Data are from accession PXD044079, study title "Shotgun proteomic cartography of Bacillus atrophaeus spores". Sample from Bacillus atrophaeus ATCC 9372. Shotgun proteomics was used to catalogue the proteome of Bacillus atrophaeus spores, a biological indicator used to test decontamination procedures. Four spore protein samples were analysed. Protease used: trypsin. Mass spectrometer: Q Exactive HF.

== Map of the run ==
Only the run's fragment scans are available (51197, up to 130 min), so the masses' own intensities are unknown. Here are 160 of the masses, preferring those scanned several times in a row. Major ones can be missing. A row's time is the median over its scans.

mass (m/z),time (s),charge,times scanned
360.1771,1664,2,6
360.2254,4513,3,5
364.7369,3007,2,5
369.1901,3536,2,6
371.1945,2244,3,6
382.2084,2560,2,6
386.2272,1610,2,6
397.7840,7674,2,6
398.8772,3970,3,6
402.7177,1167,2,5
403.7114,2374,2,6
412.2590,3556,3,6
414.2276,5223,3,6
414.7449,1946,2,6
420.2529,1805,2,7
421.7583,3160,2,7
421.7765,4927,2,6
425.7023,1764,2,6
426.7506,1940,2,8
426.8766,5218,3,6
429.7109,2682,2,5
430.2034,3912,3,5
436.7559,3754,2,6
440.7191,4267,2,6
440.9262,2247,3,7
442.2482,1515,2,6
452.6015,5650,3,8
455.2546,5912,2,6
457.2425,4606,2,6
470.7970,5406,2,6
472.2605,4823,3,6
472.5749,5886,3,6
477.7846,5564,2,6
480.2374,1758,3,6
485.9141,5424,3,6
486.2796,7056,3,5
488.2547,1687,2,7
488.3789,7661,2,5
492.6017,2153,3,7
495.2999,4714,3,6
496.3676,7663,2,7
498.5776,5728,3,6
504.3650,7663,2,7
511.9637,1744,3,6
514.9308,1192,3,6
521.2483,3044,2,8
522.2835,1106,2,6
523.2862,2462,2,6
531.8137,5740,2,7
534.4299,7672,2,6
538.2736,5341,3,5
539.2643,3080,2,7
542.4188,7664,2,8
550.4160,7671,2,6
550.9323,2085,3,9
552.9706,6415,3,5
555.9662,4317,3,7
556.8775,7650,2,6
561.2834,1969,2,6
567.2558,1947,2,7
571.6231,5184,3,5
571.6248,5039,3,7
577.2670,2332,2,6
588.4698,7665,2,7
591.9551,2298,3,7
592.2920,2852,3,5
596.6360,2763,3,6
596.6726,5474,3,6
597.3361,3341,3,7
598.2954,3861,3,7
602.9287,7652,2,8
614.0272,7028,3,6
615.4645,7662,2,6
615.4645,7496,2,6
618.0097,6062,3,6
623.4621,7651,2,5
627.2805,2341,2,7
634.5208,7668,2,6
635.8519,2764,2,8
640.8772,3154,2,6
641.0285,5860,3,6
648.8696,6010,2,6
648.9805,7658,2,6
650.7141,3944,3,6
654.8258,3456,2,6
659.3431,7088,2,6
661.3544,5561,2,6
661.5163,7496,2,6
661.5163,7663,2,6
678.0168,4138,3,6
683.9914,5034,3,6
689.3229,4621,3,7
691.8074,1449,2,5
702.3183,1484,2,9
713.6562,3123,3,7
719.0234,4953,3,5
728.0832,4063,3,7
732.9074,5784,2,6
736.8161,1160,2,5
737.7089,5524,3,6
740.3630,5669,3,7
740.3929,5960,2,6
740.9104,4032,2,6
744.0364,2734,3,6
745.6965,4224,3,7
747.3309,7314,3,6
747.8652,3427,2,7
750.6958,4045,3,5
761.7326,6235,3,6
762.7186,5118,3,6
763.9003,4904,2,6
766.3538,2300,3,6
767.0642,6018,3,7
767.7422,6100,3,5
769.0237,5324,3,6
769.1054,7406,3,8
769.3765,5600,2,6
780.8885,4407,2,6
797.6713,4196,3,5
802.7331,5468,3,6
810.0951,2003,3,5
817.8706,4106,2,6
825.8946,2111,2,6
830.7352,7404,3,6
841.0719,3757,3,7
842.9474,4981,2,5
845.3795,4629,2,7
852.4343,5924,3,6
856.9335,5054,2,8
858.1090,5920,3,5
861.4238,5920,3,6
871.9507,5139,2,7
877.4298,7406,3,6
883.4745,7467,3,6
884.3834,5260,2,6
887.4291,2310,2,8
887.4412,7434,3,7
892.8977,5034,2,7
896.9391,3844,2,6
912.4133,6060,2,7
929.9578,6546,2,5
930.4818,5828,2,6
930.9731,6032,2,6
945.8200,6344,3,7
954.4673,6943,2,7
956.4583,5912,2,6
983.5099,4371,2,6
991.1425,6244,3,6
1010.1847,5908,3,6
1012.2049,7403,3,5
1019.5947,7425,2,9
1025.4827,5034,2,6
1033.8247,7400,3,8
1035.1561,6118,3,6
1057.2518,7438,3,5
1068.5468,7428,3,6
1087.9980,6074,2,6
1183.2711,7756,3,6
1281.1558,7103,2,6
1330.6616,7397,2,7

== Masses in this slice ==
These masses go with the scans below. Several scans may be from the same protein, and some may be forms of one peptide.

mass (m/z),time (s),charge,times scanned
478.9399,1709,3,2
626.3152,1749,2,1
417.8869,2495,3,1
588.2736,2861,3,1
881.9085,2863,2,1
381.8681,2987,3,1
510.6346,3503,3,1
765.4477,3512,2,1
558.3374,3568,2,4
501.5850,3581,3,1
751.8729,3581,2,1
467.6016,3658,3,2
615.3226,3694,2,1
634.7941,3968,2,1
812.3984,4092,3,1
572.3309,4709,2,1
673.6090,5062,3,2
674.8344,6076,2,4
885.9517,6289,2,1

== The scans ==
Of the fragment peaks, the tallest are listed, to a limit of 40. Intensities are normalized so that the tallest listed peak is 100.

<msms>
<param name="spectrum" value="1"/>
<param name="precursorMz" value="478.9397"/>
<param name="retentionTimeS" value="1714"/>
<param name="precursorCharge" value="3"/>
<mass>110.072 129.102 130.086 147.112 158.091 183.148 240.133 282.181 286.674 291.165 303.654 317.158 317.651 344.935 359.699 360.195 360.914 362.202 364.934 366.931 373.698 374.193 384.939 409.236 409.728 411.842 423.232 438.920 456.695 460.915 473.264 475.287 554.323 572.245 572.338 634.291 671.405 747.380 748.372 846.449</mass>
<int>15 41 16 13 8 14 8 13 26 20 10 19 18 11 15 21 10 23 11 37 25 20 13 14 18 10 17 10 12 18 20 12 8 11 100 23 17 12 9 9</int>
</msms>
Matched peaks: 147.112 y1 +K; 291.165 y3 +SG; 362.202 y4 +A; 475.287 y5 +L; 572.338 y6 +P; 286.674 y6 2+; 671.405 y7 +V; 129.102 y1-H2O; 130.086 y1-NH3; 554.323 y6-H2O; 240.133 b2-NH3; 634.291 b5-NH3; 317.158 b5-H2O 2+; 317.651 b5-NH3 2+; 747.380 b6-NH3; 373.698 b6-H2O 2+; 374.193 b6-NH3 2+; 846.449 b7-NH3; 423.232 b7-H2O 2+; 473.264 precursor-NH3 3+; 282.181 int. PLA; 110.072 immonium H
Proposed sequence: QKQEHLVPLASGK
Match confidence: secure

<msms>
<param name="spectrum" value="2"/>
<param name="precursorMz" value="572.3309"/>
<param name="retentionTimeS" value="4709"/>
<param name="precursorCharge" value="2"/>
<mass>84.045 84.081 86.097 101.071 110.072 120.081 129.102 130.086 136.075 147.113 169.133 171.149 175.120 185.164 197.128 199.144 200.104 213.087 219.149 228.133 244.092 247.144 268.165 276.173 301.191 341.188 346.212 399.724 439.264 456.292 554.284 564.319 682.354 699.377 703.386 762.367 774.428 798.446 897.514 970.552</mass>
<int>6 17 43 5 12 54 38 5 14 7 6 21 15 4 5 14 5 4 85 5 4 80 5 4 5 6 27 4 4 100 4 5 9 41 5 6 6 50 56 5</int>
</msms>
Matched peaks: 175.120 y1 +R; 456.292 y4 +PAL; 699.377 y6 +QD; 798.446 y7 +V; 399.724 y7 2+; 897.514 y8 +V; 247.144 b2 +FV; 346.212 b3 +V; 439.264 y4-NH3; 682.354 y6-NH3; 341.188 y6-H2O 2+; 219.149 a2; 171.149 int. VV-CO; 199.144 int. VV; 213.087 int. DP; 228.133 int. VQ; 244.092 int. QD; 84.045 immonium Q-NH3; 86.097 immonium L/I; 101.071 immonium Q; 120.081 immonium F
Proposed sequence: FVVVQDPALR
Match confidence: secure

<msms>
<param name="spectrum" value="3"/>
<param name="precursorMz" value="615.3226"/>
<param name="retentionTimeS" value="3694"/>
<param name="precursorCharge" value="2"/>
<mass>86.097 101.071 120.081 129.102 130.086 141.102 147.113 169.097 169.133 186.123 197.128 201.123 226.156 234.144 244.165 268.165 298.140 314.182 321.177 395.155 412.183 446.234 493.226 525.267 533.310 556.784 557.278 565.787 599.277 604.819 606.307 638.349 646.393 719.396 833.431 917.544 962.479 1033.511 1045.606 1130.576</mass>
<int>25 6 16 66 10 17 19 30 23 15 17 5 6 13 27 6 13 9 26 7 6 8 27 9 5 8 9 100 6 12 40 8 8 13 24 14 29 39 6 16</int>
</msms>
Matched peaks: 147.113 y1 +K; 234.144 y2 +S; 321.177 y3 +S; 493.226 y5 +GD; 606.307 y6 +L; 719.396 y7 +L; 833.431 y8 +N; 962.479 y9 +E; 1033.511 y10 +A; 1130.576 y11 +P; 565.787 y11 2+; 197.128 b2 +VP; 268.165 b3 +A; 129.102 y1-H2O; 130.086 y1-NH3; 556.784 y11-H2O 2+; 557.278 y11-NH3 2+; 169.133 a2; 141.102 int. PA-CO; 169.097 int. PA; 298.140 int. PAE; 412.183 int. PAEN; 525.267 int. PAENL; 638.349 int. PAENLL; 86.097 immonium L/I
Proposed sequence: VPAENLLGDSSK
Match confidence: secure

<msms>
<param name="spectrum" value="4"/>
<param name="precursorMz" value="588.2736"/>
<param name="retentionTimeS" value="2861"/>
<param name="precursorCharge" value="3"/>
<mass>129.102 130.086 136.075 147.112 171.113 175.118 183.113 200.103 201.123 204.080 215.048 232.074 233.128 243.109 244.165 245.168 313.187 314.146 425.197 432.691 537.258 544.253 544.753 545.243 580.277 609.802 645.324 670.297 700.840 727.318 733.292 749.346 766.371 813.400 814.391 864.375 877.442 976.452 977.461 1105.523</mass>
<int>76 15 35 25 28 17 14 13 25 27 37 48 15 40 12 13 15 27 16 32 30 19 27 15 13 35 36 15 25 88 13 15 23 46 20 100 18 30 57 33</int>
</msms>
Matched peaks: 175.118 y1 +R; 670.297 y6; 727.318 y7 +G; 864.375 y8 +H; 432.691 y8 2+; 977.461 y9 +I; 1105.523 y10 +Q; 609.802 y11 2+ +I; 645.324 y12 2+ +A; 766.371 y14 2+ +NQ; 232.074 b2 +AC(cam); 544.253 y10-H2O 2+; 544.753 y10-NH3 2+; 700.840 y13-NH3 2+; 204.080 a2; 200.103 int. QA; 243.109 int. NQ; 313.187 int. QAI; 314.146 int. NQA; 136.075 immonium Y
Proposed sequence: AC(cam)NQAIQIHGGSGYMR
Match confidence: secure

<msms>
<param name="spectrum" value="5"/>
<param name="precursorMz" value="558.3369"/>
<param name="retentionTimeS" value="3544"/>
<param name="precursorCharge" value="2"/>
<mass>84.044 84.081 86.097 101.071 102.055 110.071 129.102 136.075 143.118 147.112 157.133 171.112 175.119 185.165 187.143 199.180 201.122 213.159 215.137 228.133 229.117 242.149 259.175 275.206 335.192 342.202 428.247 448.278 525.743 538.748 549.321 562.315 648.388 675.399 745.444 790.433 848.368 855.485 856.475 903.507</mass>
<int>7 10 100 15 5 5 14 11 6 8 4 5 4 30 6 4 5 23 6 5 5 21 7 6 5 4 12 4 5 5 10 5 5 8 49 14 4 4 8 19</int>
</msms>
Matched peaks: 147.112 y1 +K; 275.206 y2 +K; 562.315 y5 +TAD; 675.399 y6 +L; 790.433 y7 +D; 903.507 y8 +I; 213.159 b2 +VL; 129.102 y1-H2O; 185.165 a2; 549.321 precursor-H2O 2+; 187.143 int. LT-CO; 201.122 int. ID-CO; 215.137 int. LT; 229.117 int. ID; 342.202 int. LID; 84.081 immonium K-NH3; 86.097 immonium L/I
Proposed sequence: VLIDLTADKK
Match confidence: secure
Probably mixed in: AGIQPVTLTSK/2 at m/z 557.83, with 242.149 b3; 335.192 y3; 448.278 y4; 648.388 y6; 745.444 y7

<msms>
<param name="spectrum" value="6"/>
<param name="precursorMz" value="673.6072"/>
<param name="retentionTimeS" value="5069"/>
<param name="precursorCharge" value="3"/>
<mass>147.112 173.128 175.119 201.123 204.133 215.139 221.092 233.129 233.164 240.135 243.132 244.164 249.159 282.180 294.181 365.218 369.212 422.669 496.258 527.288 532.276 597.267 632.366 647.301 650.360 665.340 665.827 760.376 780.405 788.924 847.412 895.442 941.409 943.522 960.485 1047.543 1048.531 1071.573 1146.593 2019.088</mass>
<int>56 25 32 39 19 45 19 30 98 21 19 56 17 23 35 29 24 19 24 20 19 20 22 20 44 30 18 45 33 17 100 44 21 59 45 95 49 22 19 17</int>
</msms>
Matched peaks: no assignments
Proposed sequence: unassigned

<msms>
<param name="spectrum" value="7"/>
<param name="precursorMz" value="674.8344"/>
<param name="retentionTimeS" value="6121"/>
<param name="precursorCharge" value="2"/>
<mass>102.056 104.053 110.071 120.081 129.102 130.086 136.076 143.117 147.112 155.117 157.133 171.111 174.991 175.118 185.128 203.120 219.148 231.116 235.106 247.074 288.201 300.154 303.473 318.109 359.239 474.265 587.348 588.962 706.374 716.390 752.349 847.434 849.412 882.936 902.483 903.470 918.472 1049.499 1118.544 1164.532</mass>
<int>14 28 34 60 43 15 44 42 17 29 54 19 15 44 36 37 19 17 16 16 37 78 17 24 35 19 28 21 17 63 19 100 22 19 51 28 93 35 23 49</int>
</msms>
Matched peaks: 175.118 y1 +R; 359.239 y3 +LA; 474.265 y4 +D; 587.348 y5 +I; 716.390 y6 +E; 847.434 y7 +M; 918.472 y8 +A; 1049.499 y9 +M; 1164.532 y10 +D; 185.128 b2 +LA; 300.154 b3 +D; 157.133 a2; 247.074 int. DM; 318.109 int. ADM; 102.056 immonium E; 104.053 immonium M
Proposed sequence: LADMAMEIDLAR
Match confidence: secure

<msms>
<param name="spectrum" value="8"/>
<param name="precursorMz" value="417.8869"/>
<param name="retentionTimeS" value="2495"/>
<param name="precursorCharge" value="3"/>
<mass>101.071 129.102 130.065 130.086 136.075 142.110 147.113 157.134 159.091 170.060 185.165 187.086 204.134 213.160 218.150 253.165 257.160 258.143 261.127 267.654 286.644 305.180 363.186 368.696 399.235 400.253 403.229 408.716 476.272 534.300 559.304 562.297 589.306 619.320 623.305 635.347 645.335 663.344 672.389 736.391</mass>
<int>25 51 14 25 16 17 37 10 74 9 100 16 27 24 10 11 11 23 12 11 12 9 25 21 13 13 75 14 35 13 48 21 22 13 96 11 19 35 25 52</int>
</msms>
Matched peaks: 147.113 y1 +K; 403.229 y4 +GAQ; 589.306 y5 +W; 399.235 b3 +LRE; 562.297 b4 +Y; 663.344 b5 +T; 129.102 y1-H2O; 130.086 y1-NH3; 257.160 y2-H2O; 258.143 y2-NH3; 286.644 y5-NH3 2+; 253.165 b2-NH3; 645.335 b5-H2O; 534.300 a4; 635.347 a5; 101.071 immonium Q; 136.075 immonium Y; 159.091 immonium W
Proposed sequence: LREYTWGAQK
Match confidence: secure

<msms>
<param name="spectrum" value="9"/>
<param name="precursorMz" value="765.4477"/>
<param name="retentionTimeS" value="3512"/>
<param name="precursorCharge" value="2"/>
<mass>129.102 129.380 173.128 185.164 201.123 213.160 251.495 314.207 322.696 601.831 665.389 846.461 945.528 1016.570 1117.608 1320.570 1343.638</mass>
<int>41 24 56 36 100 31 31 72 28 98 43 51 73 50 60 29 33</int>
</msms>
Matched peaks: 846.461 y8; 945.528 y9 +V; 1016.570 y10 +A; 1117.608 y11 +T; 665.389 y13 2+ +IV; 201.123 b2 +TV; 314.207 b3 +I; 129.102 y1-H2O; 173.128 a2; 185.164 int. VI-CO; 213.160 int. VI
Proposed sequence: TVIVTAVTGKNELGK
Match confidence: probable

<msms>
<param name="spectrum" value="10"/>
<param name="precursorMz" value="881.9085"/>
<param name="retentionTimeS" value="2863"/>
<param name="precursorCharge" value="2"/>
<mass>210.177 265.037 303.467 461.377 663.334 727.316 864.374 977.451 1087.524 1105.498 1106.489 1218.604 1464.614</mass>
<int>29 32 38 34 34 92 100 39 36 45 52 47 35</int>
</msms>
Same neutral mass as scan 4, at another charge and at about the same time. Shared peaks include scan 4's y7, y8 and y9.
Matched peaks: 727.316 y7; 864.374 y8 +H; 977.451 y9 +I; 1218.604 y11 +IQ; 1087.524 y10-H2O
Proposed sequence: AC(cam)NQAIQIHGGSGYMR
Match confidence: probable

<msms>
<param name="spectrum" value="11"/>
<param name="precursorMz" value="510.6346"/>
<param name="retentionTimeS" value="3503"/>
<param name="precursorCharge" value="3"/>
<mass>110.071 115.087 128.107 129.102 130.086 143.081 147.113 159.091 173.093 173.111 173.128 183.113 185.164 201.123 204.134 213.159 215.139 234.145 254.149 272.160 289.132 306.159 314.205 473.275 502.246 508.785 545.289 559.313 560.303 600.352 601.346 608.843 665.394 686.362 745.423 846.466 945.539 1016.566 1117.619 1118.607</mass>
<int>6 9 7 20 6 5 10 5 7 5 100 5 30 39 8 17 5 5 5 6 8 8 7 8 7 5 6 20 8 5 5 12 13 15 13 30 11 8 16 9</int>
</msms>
The same neutral mass as scan 9, in a different charge state and at about the same time. The peaks in common include that scan's b2, b3, y8, y9, y10, y11 and y13 2+.
Matched peaks: 147.113 y1 +K; 204.134 y2 +G; 560.303 y5 +NEL; 745.423 y7 +GK; 846.466 y8 +T; 945.539 y9 +V; 473.275 y9 2+; 1016.566 y10 +A; 508.785 y10 2+; 1117.619 y11 +T; 559.313 y11 2+; 608.843 y12 2+ +V; 665.394 y13 2+ +I; 201.123 b2 +TV; 314.205 b3 +I; 129.102 y1-H2O; 130.086 y1-NH3; 183.113 b2-H2O; 173.128 a2; 173.093 int. TA; 185.164 int. VI-CO; 213.159 int. VI; 254.149 int. VTA-H2O; 272.160 int. VTA
Proposed sequence: TVIVTAVTGKNELGK
Match confidence: secure

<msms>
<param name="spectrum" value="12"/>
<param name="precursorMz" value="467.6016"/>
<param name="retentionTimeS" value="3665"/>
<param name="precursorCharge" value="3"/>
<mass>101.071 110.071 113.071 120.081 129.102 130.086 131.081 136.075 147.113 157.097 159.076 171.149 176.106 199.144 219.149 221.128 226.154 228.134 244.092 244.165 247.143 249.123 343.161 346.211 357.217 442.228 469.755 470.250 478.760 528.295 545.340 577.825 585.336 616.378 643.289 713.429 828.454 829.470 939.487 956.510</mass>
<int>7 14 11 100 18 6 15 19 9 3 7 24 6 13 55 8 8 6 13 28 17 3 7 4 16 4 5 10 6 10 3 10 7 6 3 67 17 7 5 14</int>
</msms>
Against scan 2, this peptide measures about 257.14 Da heavier. The peaks in common include that scan's b2 and b3. Shifted by that mass, divided by the ion's charge: scan 2's y4 to 713.429 (y6 here), y6 to 956.510 (y8 here), y7 2+ to 528.295 (y9 2+ here).
Matched peaks: 147.113 y1 +K; 545.340 y4 +LRE; 616.378 y5 +A; 713.429 y6 +P; 357.217 y6 2+; 828.454 y7 +D; 956.510 y8 +Q; 478.760 y8 2+; 528.295 y9 2+ +V; 577.825 y10 2+ +V; 247.143 b2 +FV; 346.211 b3 +V; 129.102 y1-H2O; 130.086 y1-NH3; 939.487 y8-NH3; 469.755 y8-H2O 2+; 470.250 y8-NH3 2+; 219.149 a2; 171.149 int. VV-CO; 199.144 int. VV; 228.134 int. VQ; 244.092 int. QD; 343.161 int. VQD; 442.228 int. VVQD; 101.071 immonium Q; 120.081 immonium F
Proposed sequence: FVVVQDPALREK
Match confidence: secure

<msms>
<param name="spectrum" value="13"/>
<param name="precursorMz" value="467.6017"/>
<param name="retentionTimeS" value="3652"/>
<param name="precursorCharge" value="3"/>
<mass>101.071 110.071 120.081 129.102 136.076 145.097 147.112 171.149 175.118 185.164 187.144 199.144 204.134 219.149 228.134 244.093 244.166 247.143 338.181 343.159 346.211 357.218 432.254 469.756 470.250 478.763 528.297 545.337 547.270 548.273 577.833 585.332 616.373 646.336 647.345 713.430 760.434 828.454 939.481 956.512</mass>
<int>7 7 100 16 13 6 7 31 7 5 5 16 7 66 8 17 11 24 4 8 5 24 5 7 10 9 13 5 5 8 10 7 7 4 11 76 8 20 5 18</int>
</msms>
The same precursor as scan 12 and at about the same time. The peaks in common include that scan's y5, y6, y6 2+, y7, y8, y8 2+, y9 2+ and y10 2+.
Matched peaks: 147.112 y1 +K; 432.254 y3 +RE; 545.337 y4 +L; 616.373 y5 +A; 713.430 y6 +P; 357.218 y6 2+; 828.454 y7 +D; 956.512 y8 +Q; 478.763 y8 2+; 528.297 y9 2+ +V; 577.833 y10 2+ +V; 247.143 b2 +FV; 346.211 b3 +V; 129.102 y1-H2O; 939.481 y8-NH3; 469.756 y8-H2O 2+; 470.250 y8-NH3 2+; 219.149 a2; 171.149 int. VV-CO; 199.144 int. VV; 228.134 int. VQ; 244.093 int. QD; 343.159 int. VQD; 101.071 immonium Q; 120.081 immonium F
Proposed sequence: FVVVQDPALREK
Match confidence: secure

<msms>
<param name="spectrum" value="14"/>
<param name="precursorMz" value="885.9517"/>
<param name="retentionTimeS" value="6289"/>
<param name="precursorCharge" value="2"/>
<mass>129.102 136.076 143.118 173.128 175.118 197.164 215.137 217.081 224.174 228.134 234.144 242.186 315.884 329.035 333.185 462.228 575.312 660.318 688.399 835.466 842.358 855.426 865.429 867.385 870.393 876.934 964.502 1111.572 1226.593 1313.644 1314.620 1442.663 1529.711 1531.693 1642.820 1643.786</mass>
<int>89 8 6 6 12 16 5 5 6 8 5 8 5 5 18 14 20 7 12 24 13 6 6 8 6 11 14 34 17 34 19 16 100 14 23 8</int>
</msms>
Matched peaks: 175.118 y1 +R; 333.185 y3 +TG; 462.228 y4 +E; 575.312 y5 +L; 688.399 y6 +I; 835.466 y7 +F; 964.502 y8 +E; 1111.572 y9 +F; 1226.593 y10 +D; 1313.644 y11 +S; 1442.663 y12 +E; 1529.711 y13 +S; 1642.820 y14 +I; 242.186 b2 +KI; 660.318 b6; 224.174 b2-H2O; 876.934 precursor-H2O 2+; 217.081 int. SE
Proposed sequence: KISESDFEFILETGR
Match confidence: secure

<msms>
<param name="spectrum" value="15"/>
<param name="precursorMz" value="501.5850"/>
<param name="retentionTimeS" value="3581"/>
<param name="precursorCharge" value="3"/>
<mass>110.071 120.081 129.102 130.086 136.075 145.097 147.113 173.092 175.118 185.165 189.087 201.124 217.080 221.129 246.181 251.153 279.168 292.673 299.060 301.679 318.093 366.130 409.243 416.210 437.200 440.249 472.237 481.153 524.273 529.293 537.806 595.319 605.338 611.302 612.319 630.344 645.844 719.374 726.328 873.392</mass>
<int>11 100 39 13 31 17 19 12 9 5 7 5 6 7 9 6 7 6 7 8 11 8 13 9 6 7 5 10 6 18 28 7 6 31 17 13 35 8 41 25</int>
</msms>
Matched peaks: 147.113 y1 +K; 246.181 y2 +V; 409.243 y3 +Y; 524.273 y4 +D; 611.302 y5 +S; 726.328 y6 +D; 873.392 y7 +F; 437.200 y7 2+; 173.092 b2 +TA; 416.210 b4 +KD; 529.293 b5 +I; 630.344 b6 +T; 129.102 y1-H2O; 130.086 y1-NH3; 145.097 a2; 318.093 int. DSD; 366.130 int. SDY; 481.153 int. DSDY; 120.081 immonium F; 136.075 immonium Y
Proposed sequence: TAKDITFDSDYVK
Match confidence: secure

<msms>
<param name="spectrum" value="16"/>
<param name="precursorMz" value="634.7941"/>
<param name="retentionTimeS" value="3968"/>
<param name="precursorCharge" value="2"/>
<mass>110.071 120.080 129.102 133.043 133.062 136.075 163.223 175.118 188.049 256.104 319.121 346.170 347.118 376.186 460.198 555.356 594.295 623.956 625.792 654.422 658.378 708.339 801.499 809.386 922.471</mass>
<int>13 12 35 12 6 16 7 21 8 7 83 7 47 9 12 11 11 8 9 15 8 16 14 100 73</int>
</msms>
Matched peaks: 175.118 y1 +R; 594.295 y5; 708.339 y6 +N; 809.386 y7 +T; 922.471 y8 +I; 347.118 b2 +C(cam)W; 460.198 b3 +I; 133.043 a1; 319.121 a2; 625.792 precursor-H2O 2+; 136.075 immonium Y
Proposed sequence: C(cam)WITNANYAR
Match confidence: secure

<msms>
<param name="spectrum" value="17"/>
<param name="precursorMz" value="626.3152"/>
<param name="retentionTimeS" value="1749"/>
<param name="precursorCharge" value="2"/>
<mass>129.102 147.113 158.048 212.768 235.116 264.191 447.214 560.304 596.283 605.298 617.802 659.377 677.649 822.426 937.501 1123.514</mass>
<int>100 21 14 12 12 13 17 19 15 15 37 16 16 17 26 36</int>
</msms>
Matched peaks: 147.113 y1 +K; 447.214 y4 +NGE; 560.304 y5 +I; 659.377 y6 +V; 822.426 y7 +Y; 1123.514 y10 +GDE; 129.102 y1-H2O; 617.802 precursor-NH3 2+
Proposed sequence: KGDEYVINGEK
Match confidence: secure

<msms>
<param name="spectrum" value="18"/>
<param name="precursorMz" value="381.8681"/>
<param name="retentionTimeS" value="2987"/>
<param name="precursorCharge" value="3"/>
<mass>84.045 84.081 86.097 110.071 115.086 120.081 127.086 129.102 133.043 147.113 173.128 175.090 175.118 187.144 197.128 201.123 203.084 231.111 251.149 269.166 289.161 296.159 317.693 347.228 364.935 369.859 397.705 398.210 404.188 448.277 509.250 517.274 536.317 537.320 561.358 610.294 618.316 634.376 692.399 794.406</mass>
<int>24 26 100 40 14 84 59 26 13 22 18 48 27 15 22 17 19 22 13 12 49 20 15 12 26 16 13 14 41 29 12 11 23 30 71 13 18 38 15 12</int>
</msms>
Matched peaks: 175.118 y1 +R; 289.161 y3 +GG; 404.188 y4 +D; 517.274 y5 +L; 618.316 y6 +T; 509.250 b4-NH3; 610.294 b5-NH3; 84.045 immonium Q-NH3; 86.097 immonium L/I; 110.071 immonium H; 120.081 immonium F
Proposed sequence: QFLHTLDGGR
Match confidence: secure

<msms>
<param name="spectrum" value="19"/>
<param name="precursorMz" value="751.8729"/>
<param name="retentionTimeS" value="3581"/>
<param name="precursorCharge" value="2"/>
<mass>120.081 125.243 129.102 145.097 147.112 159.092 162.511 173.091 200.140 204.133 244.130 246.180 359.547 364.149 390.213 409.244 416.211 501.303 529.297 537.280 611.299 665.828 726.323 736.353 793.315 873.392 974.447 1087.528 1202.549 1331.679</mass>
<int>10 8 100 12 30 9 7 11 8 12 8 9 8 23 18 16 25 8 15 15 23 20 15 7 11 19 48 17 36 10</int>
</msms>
The same neutral mass as scan 15, at another charge and at about the same time. Shared peaks include scan 15's b4, b5, y1, y2, y3, y5, y6 and y7.
Matched peaks: 147.112 y1 +K; 246.180 y2 +V; 409.244 y3 +Y; 611.299 y5 +SD; 726.323 y6 +D; 873.392 y7 +F; 974.447 y8 +T; 1087.528 y9 +I; 1202.549 y10 +D; 665.828 y11 2+ +K; 173.091 b2 +TA; 416.211 b4 +KD; 529.297 b5 +I; 129.102 y1-H2O; 145.097 a2; 501.303 a5; 200.140 int. AK; 244.130 int. KD; 364.149 int. TFD; 120.081 immonium F
Proposed sequence: TAKDITFDSDYVK
Match confidence: secure

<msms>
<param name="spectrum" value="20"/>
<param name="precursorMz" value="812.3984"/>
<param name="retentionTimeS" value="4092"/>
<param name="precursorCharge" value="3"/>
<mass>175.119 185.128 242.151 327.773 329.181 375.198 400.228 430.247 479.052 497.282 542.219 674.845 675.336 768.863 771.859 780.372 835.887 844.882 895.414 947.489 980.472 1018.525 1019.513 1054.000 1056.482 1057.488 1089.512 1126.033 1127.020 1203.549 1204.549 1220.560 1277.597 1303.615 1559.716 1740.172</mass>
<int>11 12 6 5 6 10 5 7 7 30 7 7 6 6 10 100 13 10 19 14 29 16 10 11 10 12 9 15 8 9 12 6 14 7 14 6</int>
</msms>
Matched peaks: 175.119 y1 +R; 375.198 y3 +AE; 947.489 y9; 1018.525 y10 +A; 1277.597 y13 +GSD; 1559.716 y16 +PNA; 780.372 y16 2+; 844.882 y17 2+ +E; 895.414 y18 2+ +T; 980.472 y20 2+ +GL; 1054.000 y21 2+ +F; 1126.033 y23 2+ +GS; 185.128 b2 +AL; 242.151 b3 +G; 329.181 b4 +S; 1203.549 y12-NH3; 771.859 y16-NH3 2+; 835.887 y17-H2O 2+; 542.219 int. PNAGSD; 1204.549 y12-NH3 isotope
Proposed sequence: ALGSFGLTEPNAGSDAGGTQTKAER
Match confidence: secure

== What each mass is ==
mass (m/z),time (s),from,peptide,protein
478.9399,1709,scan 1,QKQEHLVPLASGK,"Acyl-CoA dehydrogenase, short-chain specific (A0ABM5LX68)"
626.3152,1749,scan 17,KGDEYVINGEK,"Acyl-CoA dehydrogenase, short-chain specific (A0ABM5LX68)"
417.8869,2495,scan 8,LREYTWGAQK,NAD(P)H-flavin oxidoreductase (A0ABM5LTT6)
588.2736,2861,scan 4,AC(cam)NQAIQIHGGSGYMR,"Acyl-CoA dehydrogenase, short-chain specific (A0ABM5LX68)"
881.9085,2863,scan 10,AC(cam)NQAIQIHGGSGYMR,"Acyl-CoA dehydrogenase, short-chain specific (A0ABM5LX68)"
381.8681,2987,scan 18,QFLHTLDGGR,"Acyl-CoA dehydrogenase, short-chain specific (A0ABM5LX68)"
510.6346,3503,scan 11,TVIVTAVTGKNELGK,"Acyl-CoA dehydrogenase, short-chain specific (A0ABM5LX68)"
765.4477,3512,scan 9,TVIVTAVTGKNELGK,"Acyl-CoA dehydrogenase, short-chain specific (A0ABM5LX68)"
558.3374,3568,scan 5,VLIDLTADKK,Cell division protein FtsX (A0ABN3ZID1)
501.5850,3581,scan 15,TAKDITFDSDYVK,NAD(P)H-flavin oxidoreductase (A0ABM5LTT6)
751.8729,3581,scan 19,TAKDITFDSDYVK,NAD(P)H-flavin oxidoreductase (A0ABM5LTT6)
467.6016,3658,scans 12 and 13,FVVVQDPALREK,NAD(P)H-flavin oxidoreductase (A0ABM5LTT6)
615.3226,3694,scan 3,VPAENLLGDSSK,"Acyl-CoA dehydrogenase, short-chain specific (A0ABM5LX68)"
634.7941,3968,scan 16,C(cam)WITNANYAR,"Acyl-CoA dehydrogenase, short-chain specific (A0ABM5LX68)"
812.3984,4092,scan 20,ALGSFGLTEPNAGSDAGGTQTKAER,"Acyl-CoA dehydrogenase, short-chain specific (A0ABM5LX68)"
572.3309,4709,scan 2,FVVVQDPALR,NAD(P)H-flavin oxidoreductase (A0ABM5LTT6)
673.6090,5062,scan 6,unknown,-
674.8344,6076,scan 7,LADMAMEIDLAR,"Acyl-CoA dehydrogenase, short-chain specific (A0ABM5LX68)"
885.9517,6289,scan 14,KISESDFEFILETGR,NAD(P)H-flavin oxidoreductase (A0ABM5LTT6)

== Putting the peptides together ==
- Scans 1, 3, 4, 7, 9, 10, 11, 16, 17, 18 and 20: 9 peptides of Acyl-CoA dehydrogenase, short-chain specific (BATR1942_07185, A0ABM5LX68). These scans cover residues 106-179, 220-231, 235-244, 286-297 and 331-346 of its 380 residues.
- Scans 2, 8, 12, 13, 14, 15 and 19: 5 peptides of NAD(P)H-flavin oxidoreductase (BATR1942_01490, A0ABM5LTT6). These scans cover residues 26-40, 53-74 and 89-101 of its 221 residues.